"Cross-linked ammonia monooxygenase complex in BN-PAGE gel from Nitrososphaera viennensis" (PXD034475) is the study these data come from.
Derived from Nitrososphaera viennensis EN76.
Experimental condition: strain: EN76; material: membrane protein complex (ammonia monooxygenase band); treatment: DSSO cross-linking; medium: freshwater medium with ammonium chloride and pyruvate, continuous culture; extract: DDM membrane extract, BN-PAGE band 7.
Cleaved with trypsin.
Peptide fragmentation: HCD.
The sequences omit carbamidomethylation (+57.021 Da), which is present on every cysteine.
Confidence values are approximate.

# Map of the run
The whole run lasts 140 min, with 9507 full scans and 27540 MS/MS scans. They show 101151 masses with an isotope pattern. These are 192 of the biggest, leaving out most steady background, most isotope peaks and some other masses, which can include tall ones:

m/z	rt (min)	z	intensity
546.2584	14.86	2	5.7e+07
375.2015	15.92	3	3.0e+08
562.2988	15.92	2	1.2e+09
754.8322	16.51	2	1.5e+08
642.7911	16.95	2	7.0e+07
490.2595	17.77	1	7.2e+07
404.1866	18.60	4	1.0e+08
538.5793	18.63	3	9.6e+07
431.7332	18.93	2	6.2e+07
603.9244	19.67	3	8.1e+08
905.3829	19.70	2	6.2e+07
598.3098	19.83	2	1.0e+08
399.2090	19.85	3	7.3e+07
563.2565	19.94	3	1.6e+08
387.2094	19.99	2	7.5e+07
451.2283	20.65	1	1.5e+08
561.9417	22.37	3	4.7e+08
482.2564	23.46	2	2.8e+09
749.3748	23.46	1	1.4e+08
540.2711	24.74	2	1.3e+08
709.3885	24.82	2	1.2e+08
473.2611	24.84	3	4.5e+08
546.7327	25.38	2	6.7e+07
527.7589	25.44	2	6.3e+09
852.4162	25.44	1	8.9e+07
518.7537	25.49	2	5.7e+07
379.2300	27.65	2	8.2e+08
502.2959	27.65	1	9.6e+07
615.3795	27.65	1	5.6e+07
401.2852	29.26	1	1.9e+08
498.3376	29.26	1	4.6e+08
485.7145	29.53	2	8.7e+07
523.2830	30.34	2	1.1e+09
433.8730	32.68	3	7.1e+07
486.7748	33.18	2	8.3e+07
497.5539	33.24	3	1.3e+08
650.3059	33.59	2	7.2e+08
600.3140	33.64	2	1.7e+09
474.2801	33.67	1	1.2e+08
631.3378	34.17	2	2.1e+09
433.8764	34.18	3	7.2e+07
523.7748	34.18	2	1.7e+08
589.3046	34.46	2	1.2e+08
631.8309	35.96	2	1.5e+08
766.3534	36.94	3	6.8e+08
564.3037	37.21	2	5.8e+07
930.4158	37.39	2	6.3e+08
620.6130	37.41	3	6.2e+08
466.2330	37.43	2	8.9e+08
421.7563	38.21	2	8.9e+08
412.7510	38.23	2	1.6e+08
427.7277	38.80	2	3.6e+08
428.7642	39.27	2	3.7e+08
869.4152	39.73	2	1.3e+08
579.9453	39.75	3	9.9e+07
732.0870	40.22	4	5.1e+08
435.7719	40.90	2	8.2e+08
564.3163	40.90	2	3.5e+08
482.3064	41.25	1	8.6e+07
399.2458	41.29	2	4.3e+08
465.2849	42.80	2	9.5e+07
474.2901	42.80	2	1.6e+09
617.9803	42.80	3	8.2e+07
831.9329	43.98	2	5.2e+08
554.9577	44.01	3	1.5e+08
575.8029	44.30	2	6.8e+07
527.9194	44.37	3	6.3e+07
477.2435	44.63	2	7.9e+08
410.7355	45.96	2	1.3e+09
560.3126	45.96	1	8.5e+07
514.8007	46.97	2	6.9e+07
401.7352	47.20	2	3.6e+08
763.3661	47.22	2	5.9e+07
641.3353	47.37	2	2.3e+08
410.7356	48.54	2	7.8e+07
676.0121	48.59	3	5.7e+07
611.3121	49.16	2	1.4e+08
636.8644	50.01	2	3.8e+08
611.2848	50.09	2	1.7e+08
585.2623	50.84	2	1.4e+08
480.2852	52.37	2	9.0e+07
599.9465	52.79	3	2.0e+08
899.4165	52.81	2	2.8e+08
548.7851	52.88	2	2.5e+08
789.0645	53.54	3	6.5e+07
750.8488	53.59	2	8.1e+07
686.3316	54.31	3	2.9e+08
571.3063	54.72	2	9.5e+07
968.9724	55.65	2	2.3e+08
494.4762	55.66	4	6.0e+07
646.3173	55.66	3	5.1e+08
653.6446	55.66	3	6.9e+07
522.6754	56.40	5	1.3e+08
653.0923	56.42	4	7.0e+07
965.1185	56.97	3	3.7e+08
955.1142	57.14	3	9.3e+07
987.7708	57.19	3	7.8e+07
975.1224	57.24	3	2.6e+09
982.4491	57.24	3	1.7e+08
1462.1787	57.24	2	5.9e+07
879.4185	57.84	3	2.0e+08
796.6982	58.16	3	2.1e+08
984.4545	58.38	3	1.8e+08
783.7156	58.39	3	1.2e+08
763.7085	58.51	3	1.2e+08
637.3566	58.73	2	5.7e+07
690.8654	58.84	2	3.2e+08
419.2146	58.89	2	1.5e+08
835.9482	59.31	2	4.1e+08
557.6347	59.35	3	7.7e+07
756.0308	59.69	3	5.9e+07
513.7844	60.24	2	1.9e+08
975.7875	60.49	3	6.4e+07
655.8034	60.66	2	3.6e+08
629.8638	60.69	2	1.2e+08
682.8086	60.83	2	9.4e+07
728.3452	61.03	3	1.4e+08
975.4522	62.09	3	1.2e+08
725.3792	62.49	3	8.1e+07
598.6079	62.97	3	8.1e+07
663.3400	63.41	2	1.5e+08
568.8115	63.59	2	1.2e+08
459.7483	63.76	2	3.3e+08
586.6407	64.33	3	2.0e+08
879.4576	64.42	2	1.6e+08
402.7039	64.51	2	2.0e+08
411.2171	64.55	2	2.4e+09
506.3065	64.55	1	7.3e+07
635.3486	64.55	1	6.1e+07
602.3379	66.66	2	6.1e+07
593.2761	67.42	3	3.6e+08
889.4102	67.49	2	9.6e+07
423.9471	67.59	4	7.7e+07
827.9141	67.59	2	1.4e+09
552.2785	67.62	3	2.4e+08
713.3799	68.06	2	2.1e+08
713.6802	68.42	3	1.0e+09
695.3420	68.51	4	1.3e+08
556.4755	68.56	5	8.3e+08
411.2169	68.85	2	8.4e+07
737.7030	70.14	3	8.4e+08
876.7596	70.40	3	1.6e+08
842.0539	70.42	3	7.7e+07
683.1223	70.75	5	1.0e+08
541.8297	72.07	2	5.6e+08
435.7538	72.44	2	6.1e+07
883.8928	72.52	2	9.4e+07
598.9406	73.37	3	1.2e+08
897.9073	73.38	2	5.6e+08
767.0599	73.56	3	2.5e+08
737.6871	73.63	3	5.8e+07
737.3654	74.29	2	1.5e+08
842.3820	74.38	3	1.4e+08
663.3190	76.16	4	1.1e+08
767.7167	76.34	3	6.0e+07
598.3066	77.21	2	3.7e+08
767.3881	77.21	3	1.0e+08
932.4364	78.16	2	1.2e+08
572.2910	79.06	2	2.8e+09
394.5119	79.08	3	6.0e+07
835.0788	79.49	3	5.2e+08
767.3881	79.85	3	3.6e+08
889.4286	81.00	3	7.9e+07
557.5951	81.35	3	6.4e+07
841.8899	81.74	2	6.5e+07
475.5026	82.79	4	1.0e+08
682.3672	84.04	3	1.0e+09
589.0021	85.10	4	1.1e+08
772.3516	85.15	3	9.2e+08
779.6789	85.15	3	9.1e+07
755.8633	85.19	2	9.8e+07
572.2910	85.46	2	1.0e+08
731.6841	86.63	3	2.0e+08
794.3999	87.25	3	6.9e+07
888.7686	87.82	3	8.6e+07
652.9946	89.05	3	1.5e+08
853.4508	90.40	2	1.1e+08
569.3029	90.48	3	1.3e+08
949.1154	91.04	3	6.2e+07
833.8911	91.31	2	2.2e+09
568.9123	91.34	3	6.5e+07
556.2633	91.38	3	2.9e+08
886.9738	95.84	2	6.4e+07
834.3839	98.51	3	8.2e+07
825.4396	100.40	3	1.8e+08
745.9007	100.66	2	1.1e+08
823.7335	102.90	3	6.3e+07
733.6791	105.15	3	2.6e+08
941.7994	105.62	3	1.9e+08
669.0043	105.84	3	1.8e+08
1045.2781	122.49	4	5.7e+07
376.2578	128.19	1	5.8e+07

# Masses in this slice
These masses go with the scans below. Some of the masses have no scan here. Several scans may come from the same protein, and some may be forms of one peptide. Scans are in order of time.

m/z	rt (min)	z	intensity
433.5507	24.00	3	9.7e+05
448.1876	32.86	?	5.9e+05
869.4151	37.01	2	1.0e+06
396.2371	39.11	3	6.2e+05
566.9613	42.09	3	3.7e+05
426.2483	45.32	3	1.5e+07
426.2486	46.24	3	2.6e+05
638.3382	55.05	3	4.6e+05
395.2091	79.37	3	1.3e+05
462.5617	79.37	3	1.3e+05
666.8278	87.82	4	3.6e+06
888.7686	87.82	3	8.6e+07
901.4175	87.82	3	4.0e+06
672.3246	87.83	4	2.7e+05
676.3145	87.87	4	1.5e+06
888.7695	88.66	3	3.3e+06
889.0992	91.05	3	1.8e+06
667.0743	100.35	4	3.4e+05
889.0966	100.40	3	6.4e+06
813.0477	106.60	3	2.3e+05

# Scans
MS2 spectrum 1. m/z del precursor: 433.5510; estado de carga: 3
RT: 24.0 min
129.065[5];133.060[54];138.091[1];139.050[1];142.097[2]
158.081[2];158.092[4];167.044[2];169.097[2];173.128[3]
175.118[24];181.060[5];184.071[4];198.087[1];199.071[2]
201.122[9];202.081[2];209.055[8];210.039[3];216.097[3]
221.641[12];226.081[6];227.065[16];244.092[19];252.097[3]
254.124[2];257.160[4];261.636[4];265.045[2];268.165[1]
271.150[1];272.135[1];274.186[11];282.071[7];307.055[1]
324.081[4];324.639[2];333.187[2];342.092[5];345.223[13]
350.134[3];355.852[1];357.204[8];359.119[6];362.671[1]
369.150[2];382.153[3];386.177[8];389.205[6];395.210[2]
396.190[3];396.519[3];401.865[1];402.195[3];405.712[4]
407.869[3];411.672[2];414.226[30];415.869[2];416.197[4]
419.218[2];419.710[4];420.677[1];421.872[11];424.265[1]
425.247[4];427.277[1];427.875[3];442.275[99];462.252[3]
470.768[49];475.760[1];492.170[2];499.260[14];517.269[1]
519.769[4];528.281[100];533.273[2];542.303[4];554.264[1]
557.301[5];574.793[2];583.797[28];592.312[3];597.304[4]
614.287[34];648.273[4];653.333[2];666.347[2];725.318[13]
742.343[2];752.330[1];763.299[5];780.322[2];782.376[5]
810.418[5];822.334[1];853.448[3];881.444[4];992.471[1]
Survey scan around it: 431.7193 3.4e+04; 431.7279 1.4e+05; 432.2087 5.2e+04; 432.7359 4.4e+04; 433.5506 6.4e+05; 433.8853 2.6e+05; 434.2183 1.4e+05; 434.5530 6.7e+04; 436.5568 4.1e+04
Matches:
  DQDLNRDPAVR 0.99
Source protein: Uncharacterized protein (NVIE_016740, A0A060HS03)
Identified fragments: 528.281: y9++ | 442.275: y4 | 470.768: y8++ | 414.226: y7++ | 583.797: y10-NH3++ | 175.118: y1 | 244.092: b2 | 227.065: b2-NH3 | 499.260: internal-DLNR | 345.223: y3 | 725.318: b6-NH3 | 221.641: y4++ | 274.186: y2 | 357.204: y6++ | 386.177: internal-NRD | 226.081: b2-H2O | 359.119: b3 | 810.418: y7-NH3 | 342.092: b3-NH3 | 557.301: y5 | 425.247: y4-NH3 | 405.712: y7-NH3++ | 158.092: y1-NH3 | 519.769: y9-NH3++ | 257.160: y2-NH3 | 462.252: y8-NH3++ | 216.097: a2 | 592.312: y10++ | 427.875: prec-NH3+++ | 169.097: internal-PA | 742.343: b6 | 395.210: y10+++ | 362.671: b6-H2O++ | 424.265: y4-H2O | 268.165: internal-PAV | 272.135: internal-RD | 420.677: b7-NH3++ | 271.150: internal-NR

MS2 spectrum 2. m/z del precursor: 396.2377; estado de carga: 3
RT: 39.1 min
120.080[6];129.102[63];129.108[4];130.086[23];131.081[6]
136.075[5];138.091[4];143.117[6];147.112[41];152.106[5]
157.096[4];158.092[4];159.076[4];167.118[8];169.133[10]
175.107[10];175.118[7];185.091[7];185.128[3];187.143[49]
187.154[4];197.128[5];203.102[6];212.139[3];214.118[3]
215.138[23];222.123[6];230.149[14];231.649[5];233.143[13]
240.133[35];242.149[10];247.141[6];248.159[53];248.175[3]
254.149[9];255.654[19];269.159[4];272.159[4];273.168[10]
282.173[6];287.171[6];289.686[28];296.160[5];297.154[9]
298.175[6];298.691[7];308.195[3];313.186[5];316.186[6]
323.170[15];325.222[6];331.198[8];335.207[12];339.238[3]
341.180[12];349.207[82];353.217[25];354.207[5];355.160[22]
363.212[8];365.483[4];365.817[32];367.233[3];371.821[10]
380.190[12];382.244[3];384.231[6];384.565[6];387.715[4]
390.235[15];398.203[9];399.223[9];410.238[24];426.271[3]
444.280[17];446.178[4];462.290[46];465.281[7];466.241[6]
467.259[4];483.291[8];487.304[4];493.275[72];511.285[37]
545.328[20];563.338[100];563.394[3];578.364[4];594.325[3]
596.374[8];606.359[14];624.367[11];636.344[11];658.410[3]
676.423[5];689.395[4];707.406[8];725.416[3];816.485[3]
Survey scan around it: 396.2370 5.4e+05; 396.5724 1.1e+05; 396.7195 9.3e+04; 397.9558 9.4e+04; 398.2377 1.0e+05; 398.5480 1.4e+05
Matches:
  E[Dehydrated]KIGTITLTTK 0.80
  EKIGT[Dehydrated]ITLTTK 0.05
The fragments leave the site open.
Source protein: Uncharacterized protein (NVIE_016740, A0A060HS03)
Identified fragments for the first candidate: 563.338: y5 | 349.207: y3 | 493.275: b5-H2O | 129.102: y1-H2O | 248.159: y2 | 187.143: internal-TI-CO | 462.290: y4 | 147.112: y1 | 511.285: b5 | 240.133: b2 | 353.217: b3 | 410.238: b4 | 130.086: y1-NH3 | 215.138: internal-TI | 545.328: y5-H2O | 444.280: y4-H2O | 390.235: prec-H2O+++ | 230.149: y2-H2O | 606.359: b6-H2O | 335.207: b3-H2O | 624.367: b6 | 175.107: y3++ | 273.168: y5-H2O++ | 254.149: internal-IGT-H2O | 363.212: b7++ | 707.406: b7-H2O | 483.291: a5 | 331.198: y3-H2O | 596.374: a6 | 465.281: y9-H2O++ | 185.091: internal-TT-H2O | 222.123: b2-H2O | 131.081: internal-GT-CO | 298.175: internal-TIT-H2O | 203.102: internal-TT | 325.222: a3 | 282.173: y5++ | 316.186: internal-TIT | 247.141: b5-H2O++ | 197.128: internal-TI-H2O | 354.207: b7-H2O++ | 231.649: y4++ | 676.423: y6 | 159.076: internal-GT | 272.159: internal-IGT | 725.416: b7 | 382.244: a4 | 816.485: y8-H2O | 212.139: a2 | 658.410: y6-H2O

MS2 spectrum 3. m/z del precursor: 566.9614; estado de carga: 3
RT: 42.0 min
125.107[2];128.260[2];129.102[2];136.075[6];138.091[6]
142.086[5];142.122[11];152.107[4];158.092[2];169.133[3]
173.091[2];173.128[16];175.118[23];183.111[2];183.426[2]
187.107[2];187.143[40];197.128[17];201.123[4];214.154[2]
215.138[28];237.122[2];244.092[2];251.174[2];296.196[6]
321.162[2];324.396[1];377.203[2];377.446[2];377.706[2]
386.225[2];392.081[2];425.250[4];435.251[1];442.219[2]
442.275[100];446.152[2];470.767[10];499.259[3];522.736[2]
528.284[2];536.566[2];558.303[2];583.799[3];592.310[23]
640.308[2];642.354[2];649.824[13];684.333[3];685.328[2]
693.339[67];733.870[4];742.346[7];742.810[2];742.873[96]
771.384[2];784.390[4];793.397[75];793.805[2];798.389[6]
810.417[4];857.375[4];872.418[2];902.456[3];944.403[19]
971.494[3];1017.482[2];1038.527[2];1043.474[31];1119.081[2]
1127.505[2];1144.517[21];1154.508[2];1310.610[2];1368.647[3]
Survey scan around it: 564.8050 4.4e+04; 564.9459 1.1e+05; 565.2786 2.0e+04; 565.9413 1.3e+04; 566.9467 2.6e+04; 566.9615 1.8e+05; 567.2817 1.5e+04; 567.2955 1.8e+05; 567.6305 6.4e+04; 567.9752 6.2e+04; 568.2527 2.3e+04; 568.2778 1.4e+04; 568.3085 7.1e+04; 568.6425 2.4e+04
Compared with scan 1, the neutral mass is about 400.23 Da heavier. The peaks in common include scan 1's y1, y4, y8++, y9++ and y10++.
Matches:
  ITVSDQDLNRDPAVR 0.99
Source protein: Uncharacterized protein (NVIE_016740, A0A060HS03)
Identified fragments: 442.275: y4 | 742.873: y13++ | 793.397: y14++ | 693.339: y12++ | 187.143: a2 | 215.138: b2 | 592.310: y10++ | 175.118: y1 | 197.128: b2-H2O | 173.128: internal-TV-CO | 649.824: y11++ | 470.767: y8++ | 296.196: b3-H2O | 733.870: y13-H2O++ | 784.390: y14-H2O++ | 201.123: internal-TV | 425.250: y4-NH3 | 810.417: y7-NH3 | 1368.647: y12-NH3 | 499.259: internal-DLNR | 583.799: y10-NH3++ | 684.333: y12-H2O++ | 158.092: y1-NH3 | 187.107: internal-VS | 528.284: y9++ | 1038.527: y9-NH3 | 183.111: internal-TV-H2O | 244.092: internal-DQ | 446.152: internal-SDQD

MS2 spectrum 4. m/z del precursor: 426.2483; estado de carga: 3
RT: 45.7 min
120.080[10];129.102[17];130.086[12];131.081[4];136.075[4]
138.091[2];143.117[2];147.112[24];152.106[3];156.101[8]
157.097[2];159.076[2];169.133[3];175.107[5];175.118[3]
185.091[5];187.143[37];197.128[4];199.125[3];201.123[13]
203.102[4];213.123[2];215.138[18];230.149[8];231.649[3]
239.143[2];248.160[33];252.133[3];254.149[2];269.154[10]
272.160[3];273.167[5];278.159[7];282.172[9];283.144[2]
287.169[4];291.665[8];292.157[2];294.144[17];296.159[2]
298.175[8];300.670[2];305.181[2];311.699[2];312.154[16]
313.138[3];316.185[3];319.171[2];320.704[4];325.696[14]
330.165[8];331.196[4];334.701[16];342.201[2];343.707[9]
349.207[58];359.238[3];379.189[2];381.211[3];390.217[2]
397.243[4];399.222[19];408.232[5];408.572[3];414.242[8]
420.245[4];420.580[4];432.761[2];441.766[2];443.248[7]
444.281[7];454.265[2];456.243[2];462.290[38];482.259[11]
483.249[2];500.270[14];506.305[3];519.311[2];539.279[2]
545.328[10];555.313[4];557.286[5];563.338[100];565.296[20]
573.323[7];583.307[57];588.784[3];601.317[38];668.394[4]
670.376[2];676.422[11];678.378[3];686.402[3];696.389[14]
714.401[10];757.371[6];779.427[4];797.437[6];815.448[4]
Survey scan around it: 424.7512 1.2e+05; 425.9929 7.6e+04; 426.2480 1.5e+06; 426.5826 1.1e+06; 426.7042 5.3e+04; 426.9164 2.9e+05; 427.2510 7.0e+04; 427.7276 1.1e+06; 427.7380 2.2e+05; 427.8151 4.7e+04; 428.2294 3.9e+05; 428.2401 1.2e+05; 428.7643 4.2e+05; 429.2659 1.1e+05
Matches:
  EK[Lactyl]IGTITLTTK 0.45
Source protein: Uncharacterized protein (NVIE_016740, A0A060HS03), if the peptide is right
Identified fragments: 563.338: y5 | 349.207: y3 | 583.307: b5-H2O | 601.317: b5 | 462.290: y4 | 187.143: internal-TI-CO | 248.160: y2 | 147.112: y1 | 399.222: b7-H2O++ | 215.138: internal-TI | 129.102: y1-H2O | 312.154: b2-H2O | 500.270: b4 | 696.389: b6-H2O | 130.086: y1-NH3 | 482.259: b4-H2O | 676.422: y6 | 714.401: b6 | 545.328: y5-H2O | 282.172: y5++ | 330.165: b2 | 230.149: y2-H2O | 298.175: internal-TIT-H2O | 443.248: b3 | 444.281: y4-H2O | 573.323: a5 | 797.437: b7-H2O | 273.167: y5-H2O++ | 185.091: internal-TT-H2O | 175.107: y3++ | 203.102: internal-TT | 197.128: internal-TI-H2O | 131.081: internal-GT-CO | 420.580: prec-H2O+++ M+1 | 420.245: prec-H2O+++ | 815.448: b7 | 331.196: y3-H2O | 316.185: internal-TIT | 231.649: y4++ | 686.402: a6 | 272.160: internal-IGT | 313.138: b2-NH3 | 292.157: b5-H2O++ | 159.076: internal-GT | 254.149: internal-IGT-H2O | 213.123: b3-H2O++

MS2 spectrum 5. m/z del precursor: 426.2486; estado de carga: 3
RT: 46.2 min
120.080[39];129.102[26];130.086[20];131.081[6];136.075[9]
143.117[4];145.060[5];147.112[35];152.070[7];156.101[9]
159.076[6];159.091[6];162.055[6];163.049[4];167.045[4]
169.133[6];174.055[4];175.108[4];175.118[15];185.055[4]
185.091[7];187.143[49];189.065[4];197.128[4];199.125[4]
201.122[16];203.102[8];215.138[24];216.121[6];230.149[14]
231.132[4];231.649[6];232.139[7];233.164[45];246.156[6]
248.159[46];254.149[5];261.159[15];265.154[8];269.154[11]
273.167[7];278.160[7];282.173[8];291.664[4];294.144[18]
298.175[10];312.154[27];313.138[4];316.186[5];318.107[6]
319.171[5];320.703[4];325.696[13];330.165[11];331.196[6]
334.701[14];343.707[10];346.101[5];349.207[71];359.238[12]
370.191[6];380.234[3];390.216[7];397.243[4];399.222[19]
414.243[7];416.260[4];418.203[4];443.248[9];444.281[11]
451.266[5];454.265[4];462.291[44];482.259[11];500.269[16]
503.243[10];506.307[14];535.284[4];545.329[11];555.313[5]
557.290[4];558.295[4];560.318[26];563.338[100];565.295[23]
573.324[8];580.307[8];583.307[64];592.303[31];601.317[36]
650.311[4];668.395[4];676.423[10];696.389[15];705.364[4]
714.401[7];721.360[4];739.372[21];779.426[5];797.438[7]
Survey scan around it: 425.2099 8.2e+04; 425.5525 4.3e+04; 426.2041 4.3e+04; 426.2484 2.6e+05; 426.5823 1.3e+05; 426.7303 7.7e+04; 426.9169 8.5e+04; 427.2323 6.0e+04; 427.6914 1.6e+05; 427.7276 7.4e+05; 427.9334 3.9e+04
Matches:
  EK[Lactyl]IGTITLTTK 0.60
Source protein: Uncharacterized protein (NVIE_016740, A0A060HS03), if the peptide is right
Identified fragments: 563.338: y5 | 349.207: y3 | 583.307: b5-H2O | 187.143: internal-TI-CO | 248.159: y2 | 462.291: y4 | 601.317: b5 | 147.112: y1 | 312.154: b2-H2O | 129.102: y1-H2O | 215.138: internal-TI | 130.086: y1-NH3 | 399.222: b7-H2O++ | 500.269: b4 | 696.389: b6-H2O | 230.149: y2-H2O | 330.165: b2 | 444.281: y4-H2O | 482.259: b4-H2O | 545.329: y5-H2O | 676.423: y6 | 298.175: internal-TIT-H2O | 443.248: b3 | 282.173: y5++ | 573.324: a5 | 203.102: internal-TT | 185.091: internal-TT-H2O | 714.401: b6 | 797.438: b7-H2O | 273.167: y5-H2O++ | 159.076: internal-GT | 231.649: y4++ | 331.196: y3-H2O | 131.081: internal-GT-CO | 316.186: internal-TIT | 197.128: internal-TI-H2O | 175.108: y3++ | 313.138: b2-NH3 | 231.132: y2-NH3 | 380.234: y7-H2O++

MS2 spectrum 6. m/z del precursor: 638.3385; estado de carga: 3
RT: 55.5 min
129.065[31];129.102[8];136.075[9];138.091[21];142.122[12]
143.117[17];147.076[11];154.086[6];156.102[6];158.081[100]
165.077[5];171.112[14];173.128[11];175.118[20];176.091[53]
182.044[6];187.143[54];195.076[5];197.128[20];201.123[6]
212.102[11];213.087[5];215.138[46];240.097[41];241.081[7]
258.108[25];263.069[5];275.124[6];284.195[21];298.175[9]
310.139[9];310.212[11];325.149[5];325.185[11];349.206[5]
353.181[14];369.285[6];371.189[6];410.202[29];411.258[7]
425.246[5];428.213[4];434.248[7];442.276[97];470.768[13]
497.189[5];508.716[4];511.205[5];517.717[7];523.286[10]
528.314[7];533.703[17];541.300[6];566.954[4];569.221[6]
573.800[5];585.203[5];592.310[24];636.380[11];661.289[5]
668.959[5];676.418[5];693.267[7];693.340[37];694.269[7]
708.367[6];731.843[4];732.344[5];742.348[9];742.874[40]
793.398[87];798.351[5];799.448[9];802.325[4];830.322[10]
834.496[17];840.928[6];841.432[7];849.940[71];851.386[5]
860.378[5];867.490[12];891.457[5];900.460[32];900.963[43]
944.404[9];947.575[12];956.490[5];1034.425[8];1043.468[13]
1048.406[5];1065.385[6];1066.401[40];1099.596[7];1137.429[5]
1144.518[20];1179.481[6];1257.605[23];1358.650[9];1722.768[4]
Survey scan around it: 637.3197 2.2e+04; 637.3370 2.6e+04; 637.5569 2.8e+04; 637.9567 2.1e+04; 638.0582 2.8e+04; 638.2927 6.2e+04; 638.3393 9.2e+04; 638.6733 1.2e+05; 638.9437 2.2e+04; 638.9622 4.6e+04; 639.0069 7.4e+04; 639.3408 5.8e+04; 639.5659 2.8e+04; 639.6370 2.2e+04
Against scan 3, the neutral mass is about 214.13 Da heavier. The peaks in common include that scan's b2, y1, y4, y8++, y10++, y12++, y13++ and y14++.
Matches:
  ITITVSDQDLNRDPAVR 0.99
Source protein: Uncharacterized protein (NVIE_016740, A0A060HS03)
Identified fragments: 442.276: y4 | 793.398: y14++ | 849.940: y15++ | 187.143: a2 | 215.138: b2 | 900.963: y16++ M+1 | 742.874: y13++ | 693.340: y12++ | 900.460: y16++ | 592.310: y10++ | 175.118: y1 | 197.128: b2-H2O | 470.768: y8++ | 310.212: b3-H2O | 411.258: b4-H2O | 841.432: b8-NH3 | 840.928: y15-H2O++ | 425.246: y4-NH3 | 891.457: y16-H2O++

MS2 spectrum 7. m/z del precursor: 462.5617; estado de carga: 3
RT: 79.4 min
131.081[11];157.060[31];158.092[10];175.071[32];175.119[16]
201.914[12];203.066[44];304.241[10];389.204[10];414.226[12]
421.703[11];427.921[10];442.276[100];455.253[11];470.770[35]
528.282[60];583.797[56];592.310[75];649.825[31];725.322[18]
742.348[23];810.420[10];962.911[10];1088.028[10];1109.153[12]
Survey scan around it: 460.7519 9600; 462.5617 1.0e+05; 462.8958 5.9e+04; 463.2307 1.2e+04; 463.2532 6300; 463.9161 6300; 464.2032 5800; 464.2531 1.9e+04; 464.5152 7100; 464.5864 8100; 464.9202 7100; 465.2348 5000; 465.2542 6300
Relative to scan 1, the neutral mass is about 87.03 Da heavier. The peaks in common include that scan's y1, y4, y7++, y8++, y9++ and y10++.
Matches:
  SDQDLNRDPAVR 0.99
Source protein: Uncharacterized protein (NVIE_016740, A0A060HS03)
Identified fragments: 442.276: y4 | 592.310: y10++ | 528.282: y9++ | 583.797: y10-NH3++ | 203.066: b2 | 470.770: y8++ | 175.071: a2 | 649.825: y11++ | 175.119: y1 | 414.226: y7++ | 810.420: y7-NH3 | 158.092: y1-NH3

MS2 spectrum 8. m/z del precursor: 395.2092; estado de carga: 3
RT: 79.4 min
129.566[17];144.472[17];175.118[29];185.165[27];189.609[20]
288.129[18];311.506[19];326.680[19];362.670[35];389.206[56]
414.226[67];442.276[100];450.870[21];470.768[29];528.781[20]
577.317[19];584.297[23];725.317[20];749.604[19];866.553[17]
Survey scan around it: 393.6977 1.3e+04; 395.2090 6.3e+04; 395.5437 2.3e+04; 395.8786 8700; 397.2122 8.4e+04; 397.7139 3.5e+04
Against scan 1, this peptide measures about 115.03 Da lighter. The peaks in common include that scan's y1, y4, y7++ and y8++.
Matches:
  QDLNRDPAVR 0.90
Source protein: Uncharacterized protein (NVIE_016740, A0A060HS03)
Identified fragments: 442.276: y4 | 414.226: y7++ | 389.206: prec-H2O+++ | 362.670: b6-H2O++ | 470.768: y8++ | 175.118: y1 | 725.317: b6-NH3

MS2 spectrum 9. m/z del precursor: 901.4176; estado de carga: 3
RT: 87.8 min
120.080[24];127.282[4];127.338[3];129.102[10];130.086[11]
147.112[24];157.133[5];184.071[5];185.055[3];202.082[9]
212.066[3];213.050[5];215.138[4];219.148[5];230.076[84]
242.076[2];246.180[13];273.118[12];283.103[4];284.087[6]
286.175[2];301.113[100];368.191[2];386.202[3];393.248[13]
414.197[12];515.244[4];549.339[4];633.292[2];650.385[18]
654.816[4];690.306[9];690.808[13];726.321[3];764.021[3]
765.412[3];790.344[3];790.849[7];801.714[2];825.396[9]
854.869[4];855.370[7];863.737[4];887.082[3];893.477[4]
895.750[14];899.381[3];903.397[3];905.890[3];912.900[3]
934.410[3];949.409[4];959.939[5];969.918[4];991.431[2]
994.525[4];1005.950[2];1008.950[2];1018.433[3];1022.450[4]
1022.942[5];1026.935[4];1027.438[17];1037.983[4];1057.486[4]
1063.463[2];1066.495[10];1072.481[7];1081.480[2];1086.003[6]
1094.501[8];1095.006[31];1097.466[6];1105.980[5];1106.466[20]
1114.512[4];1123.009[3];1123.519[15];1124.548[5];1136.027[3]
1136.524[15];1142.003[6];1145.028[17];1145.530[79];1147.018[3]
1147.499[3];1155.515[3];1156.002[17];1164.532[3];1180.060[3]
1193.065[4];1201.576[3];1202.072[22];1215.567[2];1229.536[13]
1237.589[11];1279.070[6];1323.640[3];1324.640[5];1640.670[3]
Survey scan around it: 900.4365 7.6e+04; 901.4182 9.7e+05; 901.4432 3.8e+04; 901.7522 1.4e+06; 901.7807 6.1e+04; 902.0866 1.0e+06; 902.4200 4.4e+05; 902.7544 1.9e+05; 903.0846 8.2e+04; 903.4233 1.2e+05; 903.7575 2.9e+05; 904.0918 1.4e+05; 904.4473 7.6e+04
Matches:
  NDAITGGGVLTINDAEETGADTGVFVK plus a calcium ion in place of two protons (+37.947 Da), site not determined 0.90
Source protein: Uncharacterized protein (NVIE_016740, A0A060HS03)
Identified fragments: 301.113: b3 | 230.076: b2 | 120.080: imm(F) | 147.112: y1 | 650.385: y6 | 1145.028: y23++ | 1136.524: y23-NH3++ | 895.750: prec-NH3+++ | 393.248: y3 | 246.180: y2 | 414.197: b4 | 273.118: a3 | 130.086: y1-NH3 | 129.102: y1-H2O | 202.082: a2 | 1094.501: y22++ | 284.087: b3-NH3 | 213.050: b2-NH3 | 1324.640: y13 M+1 | 994.525: y10 | 1193.065: y24-NH3++ | 515.244: b5 | 893.477: y9 | 549.339: y5 | 283.103: b3-H2O | 1057.486: y21-NH3++ | 215.138: internal-IT | 1323.640: y13 | 1136.027: y23-H2O++ | 1201.576: y24++ | 386.202: a4 | 212.066: b2-H2O | 765.412: y7 | 286.175: internal-AIT

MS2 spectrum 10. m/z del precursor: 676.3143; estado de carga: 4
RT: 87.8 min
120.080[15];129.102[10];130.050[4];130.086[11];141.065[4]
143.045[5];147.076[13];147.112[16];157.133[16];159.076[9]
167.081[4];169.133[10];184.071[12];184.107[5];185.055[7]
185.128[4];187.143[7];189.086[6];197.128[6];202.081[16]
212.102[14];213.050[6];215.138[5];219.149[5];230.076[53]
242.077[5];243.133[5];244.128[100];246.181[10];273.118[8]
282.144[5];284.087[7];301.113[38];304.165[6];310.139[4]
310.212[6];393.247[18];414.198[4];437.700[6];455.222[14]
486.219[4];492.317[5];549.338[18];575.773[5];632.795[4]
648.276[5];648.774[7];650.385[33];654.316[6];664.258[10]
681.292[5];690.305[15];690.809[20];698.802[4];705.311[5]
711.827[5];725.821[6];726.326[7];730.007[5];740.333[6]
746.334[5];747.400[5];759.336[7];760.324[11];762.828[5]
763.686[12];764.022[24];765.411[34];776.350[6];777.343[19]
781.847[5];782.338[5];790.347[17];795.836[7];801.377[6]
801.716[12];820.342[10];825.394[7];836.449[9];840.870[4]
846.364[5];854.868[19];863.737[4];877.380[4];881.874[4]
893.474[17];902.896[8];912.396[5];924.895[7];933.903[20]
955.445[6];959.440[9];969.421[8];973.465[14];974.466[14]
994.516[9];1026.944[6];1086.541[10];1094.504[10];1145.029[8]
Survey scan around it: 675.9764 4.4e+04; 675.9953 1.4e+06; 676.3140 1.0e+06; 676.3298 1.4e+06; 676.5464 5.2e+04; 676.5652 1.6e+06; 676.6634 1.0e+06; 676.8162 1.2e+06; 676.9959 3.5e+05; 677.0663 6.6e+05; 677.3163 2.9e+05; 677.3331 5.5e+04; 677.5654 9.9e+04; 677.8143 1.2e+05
Same neutral mass as scan 9, in a different charge state and at about the same time. Recurring here: scan 9's y3, y5, y6, y7, y9, y10, y22++ and y23++.
Matches:
  NDAITGGGVLTINDAEETGADTGVFVK, carrying a calcium ion in place of two protons (+37.947 Da) at an undetermined site 0.90
Source protein: Uncharacterized protein (NVIE_016740, A0A060HS03)
Identified fragments: 230.076: b2 | 301.113: b3 | 765.411: y7 | 650.385: y6 | 549.338: y5 | 393.247: y3 | 893.474: y9 | 147.112: y1 | 202.081: a2 | 120.080: imm(F) | 130.086: y1-NH3 | 1094.504: y22++ | 129.102: y1-H2O | 246.181: y2 | 959.440: y18++ | 836.449: y8 | 994.516: y10 | 273.118: a3 | 902.896: y17++ | 1145.029: y23++ | 795.836: y15++ | 284.087: b3-NH3 | 304.165: internal-GVF | 213.050: b2-NH3 | 197.128: y3++ | 492.317: y4 | 747.400: y7-H2O | 414.198: b4

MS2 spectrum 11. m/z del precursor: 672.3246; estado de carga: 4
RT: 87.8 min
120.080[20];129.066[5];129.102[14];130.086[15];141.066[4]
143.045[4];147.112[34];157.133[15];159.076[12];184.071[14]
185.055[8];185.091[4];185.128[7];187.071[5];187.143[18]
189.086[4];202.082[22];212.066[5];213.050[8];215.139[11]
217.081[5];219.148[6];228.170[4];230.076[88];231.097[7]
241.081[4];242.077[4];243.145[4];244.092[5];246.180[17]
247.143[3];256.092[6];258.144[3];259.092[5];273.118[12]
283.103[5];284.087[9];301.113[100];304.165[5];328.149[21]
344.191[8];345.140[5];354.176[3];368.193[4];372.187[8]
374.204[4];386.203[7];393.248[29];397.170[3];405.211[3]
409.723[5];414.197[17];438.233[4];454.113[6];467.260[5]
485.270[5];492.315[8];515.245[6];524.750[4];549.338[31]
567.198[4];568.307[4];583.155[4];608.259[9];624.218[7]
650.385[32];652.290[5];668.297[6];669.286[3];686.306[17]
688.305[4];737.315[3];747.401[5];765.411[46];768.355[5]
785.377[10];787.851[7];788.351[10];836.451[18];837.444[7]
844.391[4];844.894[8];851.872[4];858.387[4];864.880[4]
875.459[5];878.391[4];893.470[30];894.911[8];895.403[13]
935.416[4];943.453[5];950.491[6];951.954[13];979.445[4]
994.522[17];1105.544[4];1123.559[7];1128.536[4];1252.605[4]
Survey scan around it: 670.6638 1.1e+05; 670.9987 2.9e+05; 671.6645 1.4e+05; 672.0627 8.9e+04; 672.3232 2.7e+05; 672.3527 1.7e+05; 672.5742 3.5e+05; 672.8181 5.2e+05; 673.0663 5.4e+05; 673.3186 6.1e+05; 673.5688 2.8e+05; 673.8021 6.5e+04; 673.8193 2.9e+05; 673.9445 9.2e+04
Against scan 10, the neutral mass is about 15.96 Da lighter. Shared peaks include scan 10's y3, y4, y5, y6, y7, y8, y9 and y10. Moved by the same mass, divided by the ion's charge: that scan's y15++ to 787.851, y17++ to 894.911.
Matches:
  NDAITGGGVLTINDAEETGADTGVFVK with a sodium ion in place of a proton (+21.982 Da) (unlocalised) 0.90
Source protein: Uncharacterized protein (NVIE_016740, A0A060HS03)
Identified fragments: 301.113: b3 | 230.076: b2 | 765.411: y7 | 147.112: y1 | 650.385: y6 | 549.338: y5 | 893.470: y9 | 393.248: y3 | 202.082: a2 | 120.080: imm(F) | 836.451: y8 | 187.143: internal-IT-CO | 246.180: y2 | 994.522: y10 | 686.306: b8 | 414.197: b4 | 130.086: y1-NH3 | 157.133: internal-AI-CO | 129.102: y1-H2O | 273.118: a3 | 159.076: internal-TG | 215.139: internal-IT | 785.377: b9 | 788.351: y15++ M+1 | 284.087: b3-NH3 | 492.315: y4 | 894.911: y17++ | 213.050: b2-NH3 | 185.128: internal-AI | 1123.559: y11 | 787.851: y15++ | 231.097: internal-ET | 386.203: a4 | 668.297: b8-H2O | 219.148: internal-VF-CO | 515.245: b5 | 244.092: internal-GAD | 768.355: b9-NH3 | 409.723: y8-H2O++ | 304.165: internal-GVF | 345.140: internal-TGAD | 129.066: internal-GA | 217.081: internal-DT | 259.092: internal-EE | 187.071: internal-DA | 875.459: y9-H2O | 283.103: b3-H2O | 747.401: y7-H2O | 212.066: b2-H2O | 141.066: internal-TG-H2O | 374.204: y7-H2O++ | 1252.605: y12 | 241.081: internal-EE-H2O | 438.233: y9-H2O++ | 189.086: internal-DT-CO | 1105.544: y11-H2O | 1128.536: y23-NH3++ | 844.391: y16++ | 228.170: y2-H2O | 669.286: b8-NH3 | 397.170: b4-NH3 | 258.144: internal-TGV | 405.211: internal-TGVF | 247.143: internal-VF

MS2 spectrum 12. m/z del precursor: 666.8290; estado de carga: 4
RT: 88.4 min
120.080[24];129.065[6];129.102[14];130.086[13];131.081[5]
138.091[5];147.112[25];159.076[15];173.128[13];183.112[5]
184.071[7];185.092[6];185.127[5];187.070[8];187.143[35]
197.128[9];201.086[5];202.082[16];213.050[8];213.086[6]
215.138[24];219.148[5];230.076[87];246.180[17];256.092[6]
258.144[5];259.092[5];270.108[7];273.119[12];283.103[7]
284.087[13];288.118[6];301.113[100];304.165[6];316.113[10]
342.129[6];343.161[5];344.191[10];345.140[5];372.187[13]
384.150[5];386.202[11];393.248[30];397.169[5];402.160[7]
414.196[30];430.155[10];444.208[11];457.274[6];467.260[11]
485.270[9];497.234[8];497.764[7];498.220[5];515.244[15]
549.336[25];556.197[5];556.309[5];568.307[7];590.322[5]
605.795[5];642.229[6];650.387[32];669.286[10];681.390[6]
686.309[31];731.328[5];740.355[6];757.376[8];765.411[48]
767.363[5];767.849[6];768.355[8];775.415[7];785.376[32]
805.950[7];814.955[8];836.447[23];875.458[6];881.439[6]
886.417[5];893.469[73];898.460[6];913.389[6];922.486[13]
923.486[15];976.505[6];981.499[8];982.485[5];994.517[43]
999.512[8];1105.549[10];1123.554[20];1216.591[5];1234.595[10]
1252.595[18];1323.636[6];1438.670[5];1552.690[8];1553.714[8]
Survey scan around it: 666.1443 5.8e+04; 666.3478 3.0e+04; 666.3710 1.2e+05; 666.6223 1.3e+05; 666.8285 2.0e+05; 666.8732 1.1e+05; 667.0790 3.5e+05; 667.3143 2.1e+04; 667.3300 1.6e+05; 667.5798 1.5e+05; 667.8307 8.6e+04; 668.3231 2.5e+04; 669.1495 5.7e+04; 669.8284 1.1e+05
Compared with scan 11, this peptide measures about 21.98 Da lighter. Shared peaks include that scan's y5, y6, y7, y8, y9, y10, y11 and y12.
Matches:
  NDAITGGGVLTINDAEETGADTGVFVK 0.99
Source protein: Uncharacterized protein (NVIE_016740, A0A060HS03)
Identified fragments: 301.113: b3 | 230.076: b2 | 893.469: y9 | 765.411: y7 | 994.517: y10 | 187.143: internal-IT-CO | 650.387: y6 | 785.376: b9 | 686.309: b8 | 414.196: b4 | 393.248: y3 | 147.112: y1 | 549.336: y5 | 120.080: imm(F) | 215.138: internal-IT | 836.447: y8 | 1123.554: y11 | 1252.595: y12 | 246.180: y2 | 202.082: a2 | 159.076: internal-TG | 515.244: b5 | 129.102: y1-H2O | 284.087: b3-NH3 | 130.086: y1-NH3 | 273.119: a3 | 444.208: internal-TIND | 386.202: a4 | 1234.595: y12-H2O | 669.286: b8-NH3 | 1105.549: y11-H2O | 430.155: internal-NDAE | 316.113: internal-DAE | 197.128: y3++ | 981.499: b11-H2O | 757.376: a9 | 497.234: b5-H2O | 213.050: b2-NH3 | 768.355: b9-NH3 | 999.512: b11 | 187.070: internal-DA | 497.764: y10++ | 283.103: b3-H2O | 270.108: internal-ETG-H2O | 129.065: internal-GA | 288.118: internal-ETG | 881.439: b10-NH3 | 1323.636: y13 | 875.458: y9-H2O | 767.849: y15-H2O++ | 976.505: y10-H2O | 304.165: internal-GVF | 898.460: b10 | 131.081: internal-TG-CO | 259.092: internal-EE | 397.169: b4-NH3 | 767.363: b9-H2O | 1438.670: y14 | 185.127: internal-AI | 982.485: b11-NH3 | 343.161: internal-IND | 258.144: internal-TGV | 345.140: internal-TGAD | 498.220: b5-NH3 | 201.086: internal-AE

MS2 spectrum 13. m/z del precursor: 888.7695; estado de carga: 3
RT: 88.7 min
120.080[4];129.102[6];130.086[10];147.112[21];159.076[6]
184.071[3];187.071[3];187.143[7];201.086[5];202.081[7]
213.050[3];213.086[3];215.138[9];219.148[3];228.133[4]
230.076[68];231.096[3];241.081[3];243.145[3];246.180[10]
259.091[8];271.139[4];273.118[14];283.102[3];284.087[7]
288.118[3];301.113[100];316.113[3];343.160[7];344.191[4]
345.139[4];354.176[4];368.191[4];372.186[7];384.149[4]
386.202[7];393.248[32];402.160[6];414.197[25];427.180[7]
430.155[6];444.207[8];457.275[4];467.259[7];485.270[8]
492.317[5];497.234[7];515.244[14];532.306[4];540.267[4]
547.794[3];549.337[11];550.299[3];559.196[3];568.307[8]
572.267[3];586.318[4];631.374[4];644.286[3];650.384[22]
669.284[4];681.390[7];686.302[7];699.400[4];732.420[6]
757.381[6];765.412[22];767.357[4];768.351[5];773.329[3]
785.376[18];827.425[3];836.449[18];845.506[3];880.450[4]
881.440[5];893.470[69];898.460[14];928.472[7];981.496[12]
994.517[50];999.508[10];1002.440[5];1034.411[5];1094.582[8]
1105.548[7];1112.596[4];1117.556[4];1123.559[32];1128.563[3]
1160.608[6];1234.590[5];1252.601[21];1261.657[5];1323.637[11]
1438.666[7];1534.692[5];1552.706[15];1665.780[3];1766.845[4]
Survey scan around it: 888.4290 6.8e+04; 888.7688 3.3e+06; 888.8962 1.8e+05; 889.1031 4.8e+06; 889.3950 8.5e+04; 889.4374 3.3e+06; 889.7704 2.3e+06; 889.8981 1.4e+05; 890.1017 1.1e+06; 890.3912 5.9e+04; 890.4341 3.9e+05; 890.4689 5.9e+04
The same neutral mass as scan 12, in a different charge state and at about the same time. Shared peaks include that scan's y7, y8, y9, y10, y11, y12, y13 and y14.
Matches:
  NDAITGGGVLTINDAEETGADTGVFVK 0.99
Source protein: Uncharacterized protein (NVIE_016740, A0A060HS03)
Identified fragments: 301.113: b3 | 893.470: y9 | 230.076: b2 | 994.517: y10 | 1123.559: y11 | 393.248: y3 | 414.197: b4 | 765.412: y7 | 650.384: y6 | 147.112: y1 | 1252.601: y12 | 785.376: b9 | 836.449: y8 | 1552.706: y15 | 515.244: b5 | 273.118: a3 | 898.460: b10 | 981.496: b11-H2O | 549.337: y5 | 1323.637: y13 | 130.086: y1-NH3 | 999.508: b11 | 246.180: y2 | 215.138: internal-IT | 444.207: internal-TIND | 1094.582: b12-H2O | 259.091: internal-EE | 1105.548: y11-H2O | 187.143: internal-IT-CO | 497.234: b5-H2O | 1438.666: y14 | 686.302: b8 | 386.202: a4 | 202.081: a2 | 343.160: internal-IND | 284.087: b3-NH3 | 159.076: internal-TG | 129.102: y1-H2O | 430.155: internal-NDAE | 757.381: a9 | 1234.590: y12-H2O | 492.317: y4 | 768.351: b9-NH3 | 201.086: internal-AE | 1534.692: y15-H2O | 881.440: b10-NH3 | 532.306: y5-NH3 | 345.139: internal-TGAD | 880.450: b10-H2O | 120.080: imm(F) | 1112.596: b12 | 271.139: internal-GGGV | 669.284: b8-NH3 | 1766.845: y17 | 228.133: internal-IN | 241.081: internal-EE-H2O | 316.113: internal-DAE | 283.102: b3-H2O | 231.096: internal-ET | 187.071: internal-DA | 1665.780: y16 | 213.086: internal-ET-H2O | 288.118: internal-ETG | 572.267: b6 | 213.050: b2-NH3

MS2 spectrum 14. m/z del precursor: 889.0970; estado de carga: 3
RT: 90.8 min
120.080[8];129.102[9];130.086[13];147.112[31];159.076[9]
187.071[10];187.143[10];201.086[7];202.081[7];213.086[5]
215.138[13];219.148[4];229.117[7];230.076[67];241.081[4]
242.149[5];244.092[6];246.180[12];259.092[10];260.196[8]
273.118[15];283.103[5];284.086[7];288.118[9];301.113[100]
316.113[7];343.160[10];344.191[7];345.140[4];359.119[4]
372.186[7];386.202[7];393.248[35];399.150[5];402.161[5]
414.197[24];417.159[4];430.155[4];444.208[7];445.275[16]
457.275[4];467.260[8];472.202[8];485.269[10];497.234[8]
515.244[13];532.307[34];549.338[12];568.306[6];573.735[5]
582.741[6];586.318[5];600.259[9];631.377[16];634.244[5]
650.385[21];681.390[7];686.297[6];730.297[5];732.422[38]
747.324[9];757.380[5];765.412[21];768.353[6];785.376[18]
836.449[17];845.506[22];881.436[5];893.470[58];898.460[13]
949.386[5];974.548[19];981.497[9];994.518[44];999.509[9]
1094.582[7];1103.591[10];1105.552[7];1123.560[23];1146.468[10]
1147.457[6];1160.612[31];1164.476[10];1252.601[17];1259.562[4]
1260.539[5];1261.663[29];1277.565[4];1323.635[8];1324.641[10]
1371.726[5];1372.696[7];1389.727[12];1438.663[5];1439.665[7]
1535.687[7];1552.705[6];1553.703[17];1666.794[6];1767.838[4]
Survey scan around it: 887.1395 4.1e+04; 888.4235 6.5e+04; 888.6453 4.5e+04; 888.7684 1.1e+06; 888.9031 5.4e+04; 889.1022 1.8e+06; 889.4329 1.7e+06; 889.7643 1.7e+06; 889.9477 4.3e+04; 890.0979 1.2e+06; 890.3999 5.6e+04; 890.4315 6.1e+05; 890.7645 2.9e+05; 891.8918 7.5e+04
Relative to scan 12, this peptide measures about 0.98 Da heavier. Recurring here: that scan's y7, y8, y9, y10, y11, y12, y13 and y14.
Matches:
  NDAITGGGVLTIN[Deamidated]DAEETGADTGVFVK 0.95
Source protein: Uncharacterized protein (NVIE_016740, A0A060HS03)
Identified fragments: 301.113: b3 | 230.076: b2 | 893.470: y9 | 994.518: y10 | 393.248: y3 | 532.307: y5-NH3 | 147.112: y1 | 414.197: b4 | 1123.560: y11 | 650.385: y6 | 765.412: y7 | 785.376: b9 | 836.449: y8 | 1252.601: y12 | 1553.703: y15 | 273.118: a3 | 515.244: b5 | 898.460: b10 | 130.086: y1-NH3 | 215.138: internal-IT | 246.180: y2 | 549.338: y5 | 187.071: internal-DA | 187.143: internal-IT-CO | 259.092: internal-EE | 1324.641: b14-H2O | 288.118: internal-ETG | 129.102: y1-H2O | 999.509: b11 | 159.076: internal-TG | 981.497: b11-H2O | 1323.635: y13 | 120.080: imm(F) | 497.234: b5-H2O | 284.086: b3-NH3 | 316.113: internal-DAE | 229.117: internal-IN[Deamidated] | 202.081: a2 | 1094.582: b12-H2O | 1535.687: y15-H2O | 386.202: a4 | 201.086: internal-AE | 1439.665: y14 M+1 | 1105.552: y11-H2O | 244.092: internal-GAD | 768.353: b9-NH3 | 881.436: b10-NH3 | 283.103: b3-H2O | 1438.663: y14 | 757.380: a9 | 345.140: internal-TGAD | 1767.838: y17 | 241.081: internal-EE-H2O | 417.159: internal-EETG

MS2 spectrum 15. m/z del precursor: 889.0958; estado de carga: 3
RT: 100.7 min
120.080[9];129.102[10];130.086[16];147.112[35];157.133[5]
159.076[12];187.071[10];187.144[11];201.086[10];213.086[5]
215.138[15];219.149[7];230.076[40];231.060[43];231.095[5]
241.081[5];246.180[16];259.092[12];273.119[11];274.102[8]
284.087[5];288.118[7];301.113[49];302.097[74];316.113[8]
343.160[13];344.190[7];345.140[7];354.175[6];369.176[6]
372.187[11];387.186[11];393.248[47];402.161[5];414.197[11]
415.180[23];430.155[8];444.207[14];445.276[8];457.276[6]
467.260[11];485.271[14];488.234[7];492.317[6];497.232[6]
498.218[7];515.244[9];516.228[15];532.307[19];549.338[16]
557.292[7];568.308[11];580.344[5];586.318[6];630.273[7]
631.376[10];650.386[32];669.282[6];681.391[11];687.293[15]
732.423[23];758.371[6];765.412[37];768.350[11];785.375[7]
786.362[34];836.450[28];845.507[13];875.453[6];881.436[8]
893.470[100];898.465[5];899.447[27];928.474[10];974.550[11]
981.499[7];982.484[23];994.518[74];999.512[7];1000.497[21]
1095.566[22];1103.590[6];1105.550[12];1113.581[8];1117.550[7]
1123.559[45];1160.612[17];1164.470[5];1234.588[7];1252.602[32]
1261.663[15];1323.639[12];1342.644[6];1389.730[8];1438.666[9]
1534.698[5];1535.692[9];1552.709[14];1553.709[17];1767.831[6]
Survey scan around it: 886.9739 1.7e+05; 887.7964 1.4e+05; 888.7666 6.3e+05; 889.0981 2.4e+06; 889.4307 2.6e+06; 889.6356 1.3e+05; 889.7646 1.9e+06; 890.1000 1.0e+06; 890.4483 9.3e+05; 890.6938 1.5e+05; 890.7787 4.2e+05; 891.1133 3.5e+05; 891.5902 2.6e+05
The same precursor as scan 14, but 10 min later. A modification may sit on another residue here, which would move the fragments between the two sites. Shared peaks include that scan's y7, y8, y9, y10, y11, y12, y13 and y14.
Matches:
  N[Deamidated]DAITGGGVLTINDAEETGADTGVFVK 0.95
Source protein: Uncharacterized protein (NVIE_016740, A0A060HS03)
Identified fragments: 893.470: y9 | 994.518: y10 | 302.097: b3 | 301.113: internal-NDA | 393.248: y3 | 1123.559: y11 | 231.060: b2 | 230.076: internal-ND | 765.412: y7 | 147.112: y1 | 786.362: b9 | 650.386: y6 | 1252.602: y12 | 836.450: y8 | 899.447: b10 | 415.180: b4 | 982.484: b11-H2O | 1095.566: b12-H2O | 1000.497: b11 | 532.307: y5-NH3 | 1553.709: y15 M+1 | 549.338: y5 | 246.180: y2 | 130.086: y1-NH3 | 215.138: internal-IT | 516.228: b5 | 687.293: b8 | 444.207: internal-TIND | 1552.709: y15 | 343.160: internal-IND | 1105.550: y11-H2O | 259.092: internal-EE | 159.076: internal-TG | 1323.639: y13 | 387.186: a4 | 187.144: internal-IT-CO | 273.119: internal-TGGG | 414.197: internal-INDA | 768.350: b9-H2O | 187.071: internal-DA | 201.086: internal-AE | 129.102: y1-H2O | 120.080: imm(F) | 1438.666: y14 | 1535.692: y15-NH3 | 316.113: internal-DAE | 881.436: b10-H2O | 274.102: a3 | 430.155: internal-NDAE | 1113.581: b12 | 498.218: b5-H2O | 1234.588: y12-H2O | 345.140: internal-TGAD | 288.118: internal-ETG | 1117.550: y23-NH3++ | 488.234: a5 | 630.273: b7 | 875.453: y9-H2O | 669.282: b8-H2O | 492.317: y4 | 758.371: a9 | 1342.644: b14 | 1534.698: y15-H2O | 284.087: b3-H2O | 231.095: internal-ET | 241.081: internal-EE-H2O | 213.086: internal-ET-H2O

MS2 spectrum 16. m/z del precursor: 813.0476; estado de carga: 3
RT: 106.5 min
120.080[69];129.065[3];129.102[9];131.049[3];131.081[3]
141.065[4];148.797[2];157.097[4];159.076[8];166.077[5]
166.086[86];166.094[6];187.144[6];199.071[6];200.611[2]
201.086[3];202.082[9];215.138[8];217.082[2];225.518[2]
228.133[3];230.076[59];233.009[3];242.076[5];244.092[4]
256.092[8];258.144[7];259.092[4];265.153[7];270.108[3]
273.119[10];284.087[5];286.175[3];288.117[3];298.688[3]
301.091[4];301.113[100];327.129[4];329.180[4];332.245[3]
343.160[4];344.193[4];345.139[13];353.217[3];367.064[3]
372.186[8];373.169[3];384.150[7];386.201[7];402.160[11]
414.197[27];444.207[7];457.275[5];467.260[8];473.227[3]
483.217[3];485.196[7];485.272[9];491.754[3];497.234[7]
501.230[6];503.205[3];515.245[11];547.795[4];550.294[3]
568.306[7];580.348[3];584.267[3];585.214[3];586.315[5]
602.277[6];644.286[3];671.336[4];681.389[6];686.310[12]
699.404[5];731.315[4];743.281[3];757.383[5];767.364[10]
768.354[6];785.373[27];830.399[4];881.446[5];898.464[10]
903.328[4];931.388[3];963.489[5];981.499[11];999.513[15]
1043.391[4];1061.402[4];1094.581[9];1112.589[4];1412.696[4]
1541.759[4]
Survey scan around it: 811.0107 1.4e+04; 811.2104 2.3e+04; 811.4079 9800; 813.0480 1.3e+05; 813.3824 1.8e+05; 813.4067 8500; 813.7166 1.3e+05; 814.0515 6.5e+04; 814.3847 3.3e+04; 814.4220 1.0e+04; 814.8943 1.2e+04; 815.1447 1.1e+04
Relative to scan 13, the neutral mass is about 227.17 Da lighter. Shared peaks include scan 13's b3, b4, b5, b8, b9, b10, b11 and b12. Shifted by that mass: scan 13's y3 to 166.086 (y1 here), y4 to 265.153 (y2 here), y10 to 767.364 (y8 here).
Matches:
  NDAITGGGVLTINDAEETGADTGVF 0.99
Source protein: Uncharacterized protein (NVIE_016740, A0A060HS03)
Identified fragments: 301.113: b3 | 166.086: y1 | 120.080: imm(F) | 230.076: b2 | 414.197: b4 | 785.373: b9 | 999.513: b11 | 345.139: internal-TGAD | 686.310: b8 | 981.499: b11-H2O | 515.245: b5 | 273.119: a3 | 898.464: b10 | 767.364: y8 | 1094.581: b12-H2O | 129.102: internal-GV-CO | 202.082: a2 | 159.076: internal-TG | 215.138: internal-IT | 265.153: y2 | 258.144: internal-TGV | 444.207: internal-TIND | 497.234: b5-H2O | 386.201: a4 | 768.354: b9-NH3 | 187.144: internal-IT-CO | 199.071: internal-DT-H2O | 757.383: a9 | 881.446: b10-NH3 | 284.087: b3-NH3 | 329.180: internal-TIN | 141.065: internal-TG-H2O | 244.092: internal-GAD | 1112.589: b12 | 1412.696: b15 | 157.097: internal-GV | 259.092: internal-EE | 343.160: internal-IND | 1541.759: b16 | 201.086: internal-AE | 373.169: internal-DTGV | 129.065: internal-GA | 286.175: internal-AIT | 228.133: internal-IN | 288.117: internal-ETG | 270.108: internal-ETG-H2O | 131.081: internal-TG-CO | 217.082: internal-DT

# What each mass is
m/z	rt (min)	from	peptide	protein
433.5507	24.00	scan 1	DQDLNRDPAVR	Uncharacterized protein (A0A060HS03)
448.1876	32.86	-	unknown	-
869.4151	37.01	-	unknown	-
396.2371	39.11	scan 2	E[Dehydrated]KIGTITLTTK (site uncertain)	Uncharacterized protein (A0A060HS03)
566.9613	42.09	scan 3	ITVSDQDLNRDPAVR	Uncharacterized protein (A0A060HS03)
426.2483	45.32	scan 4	EK[Lactyl]IGTITLTTK (only a guess)	Uncharacterized protein (A0A060HS03), if the peptide is right
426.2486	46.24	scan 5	EK[Lactyl]IGTITLTTK (uncertain)	Uncharacterized protein (A0A060HS03), if the peptide is right
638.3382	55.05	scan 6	ITITVSDQDLNRDPAVR	Uncharacterized protein (A0A060HS03)
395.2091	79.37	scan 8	QDLNRDPAVR	Uncharacterized protein (A0A060HS03)
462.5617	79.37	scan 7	SDQDLNRDPAVR	Uncharacterized protein (A0A060HS03)
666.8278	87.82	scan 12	NDAITGGGVLTINDAEETGADTGVFVK	Uncharacterized protein (A0A060HS03)
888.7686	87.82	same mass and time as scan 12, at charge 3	NDAITGGGVLTINDAEETGADTGVFVK	Uncharacterized protein (A0A060HS03)
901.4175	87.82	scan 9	NDAITGGGVLTINDAEETGADTGVFVK plus a calcium ion in place of two protons (+37.947 Da), site not determined	Uncharacterized protein (A0A060HS03)
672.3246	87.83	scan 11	NDAITGGGVLTINDAEETGADTGVFVK with a sodium ion in place of a proton (+21.982 Da) (unlocalised)	Uncharacterized protein (A0A060HS03)
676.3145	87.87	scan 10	NDAITGGGVLTINDAEETGADTGVFVK plus a calcium ion in place of two protons (+37.947 Da), site not determined	Uncharacterized protein (A0A060HS03)
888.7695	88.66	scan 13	NDAITGGGVLTINDAEETGADTGVFVK	Uncharacterized protein (A0A060HS03)
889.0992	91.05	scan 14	NDAITGGGVLTIN[Deamidated]DAEETGADTGVFVK	Uncharacterized protein (A0A060HS03)
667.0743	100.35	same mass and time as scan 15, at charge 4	N[Deamidated]DAITGGGVLTINDAEETGADTGVFVK	Uncharacterized protein (A0A060HS03)
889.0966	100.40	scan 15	N[Deamidated]DAITGGGVLTINDAEETGADTGVFVK	Uncharacterized protein (A0A060HS03)
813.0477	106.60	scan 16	NDAITGGGVLTINDAEETGADTGVF	Uncharacterized protein (A0A060HS03)

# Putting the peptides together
- Scans 1, 2, 3, 6, 7, 8, 9, 10, 11, 12, 13, 14, 15 and 16: 8 peptides of Uncharacterized protein (NVIE_016740, A0A060HS03). These scans cover residues 729-783 of its 1202 residues. Scans 4 and 5 may belong here too.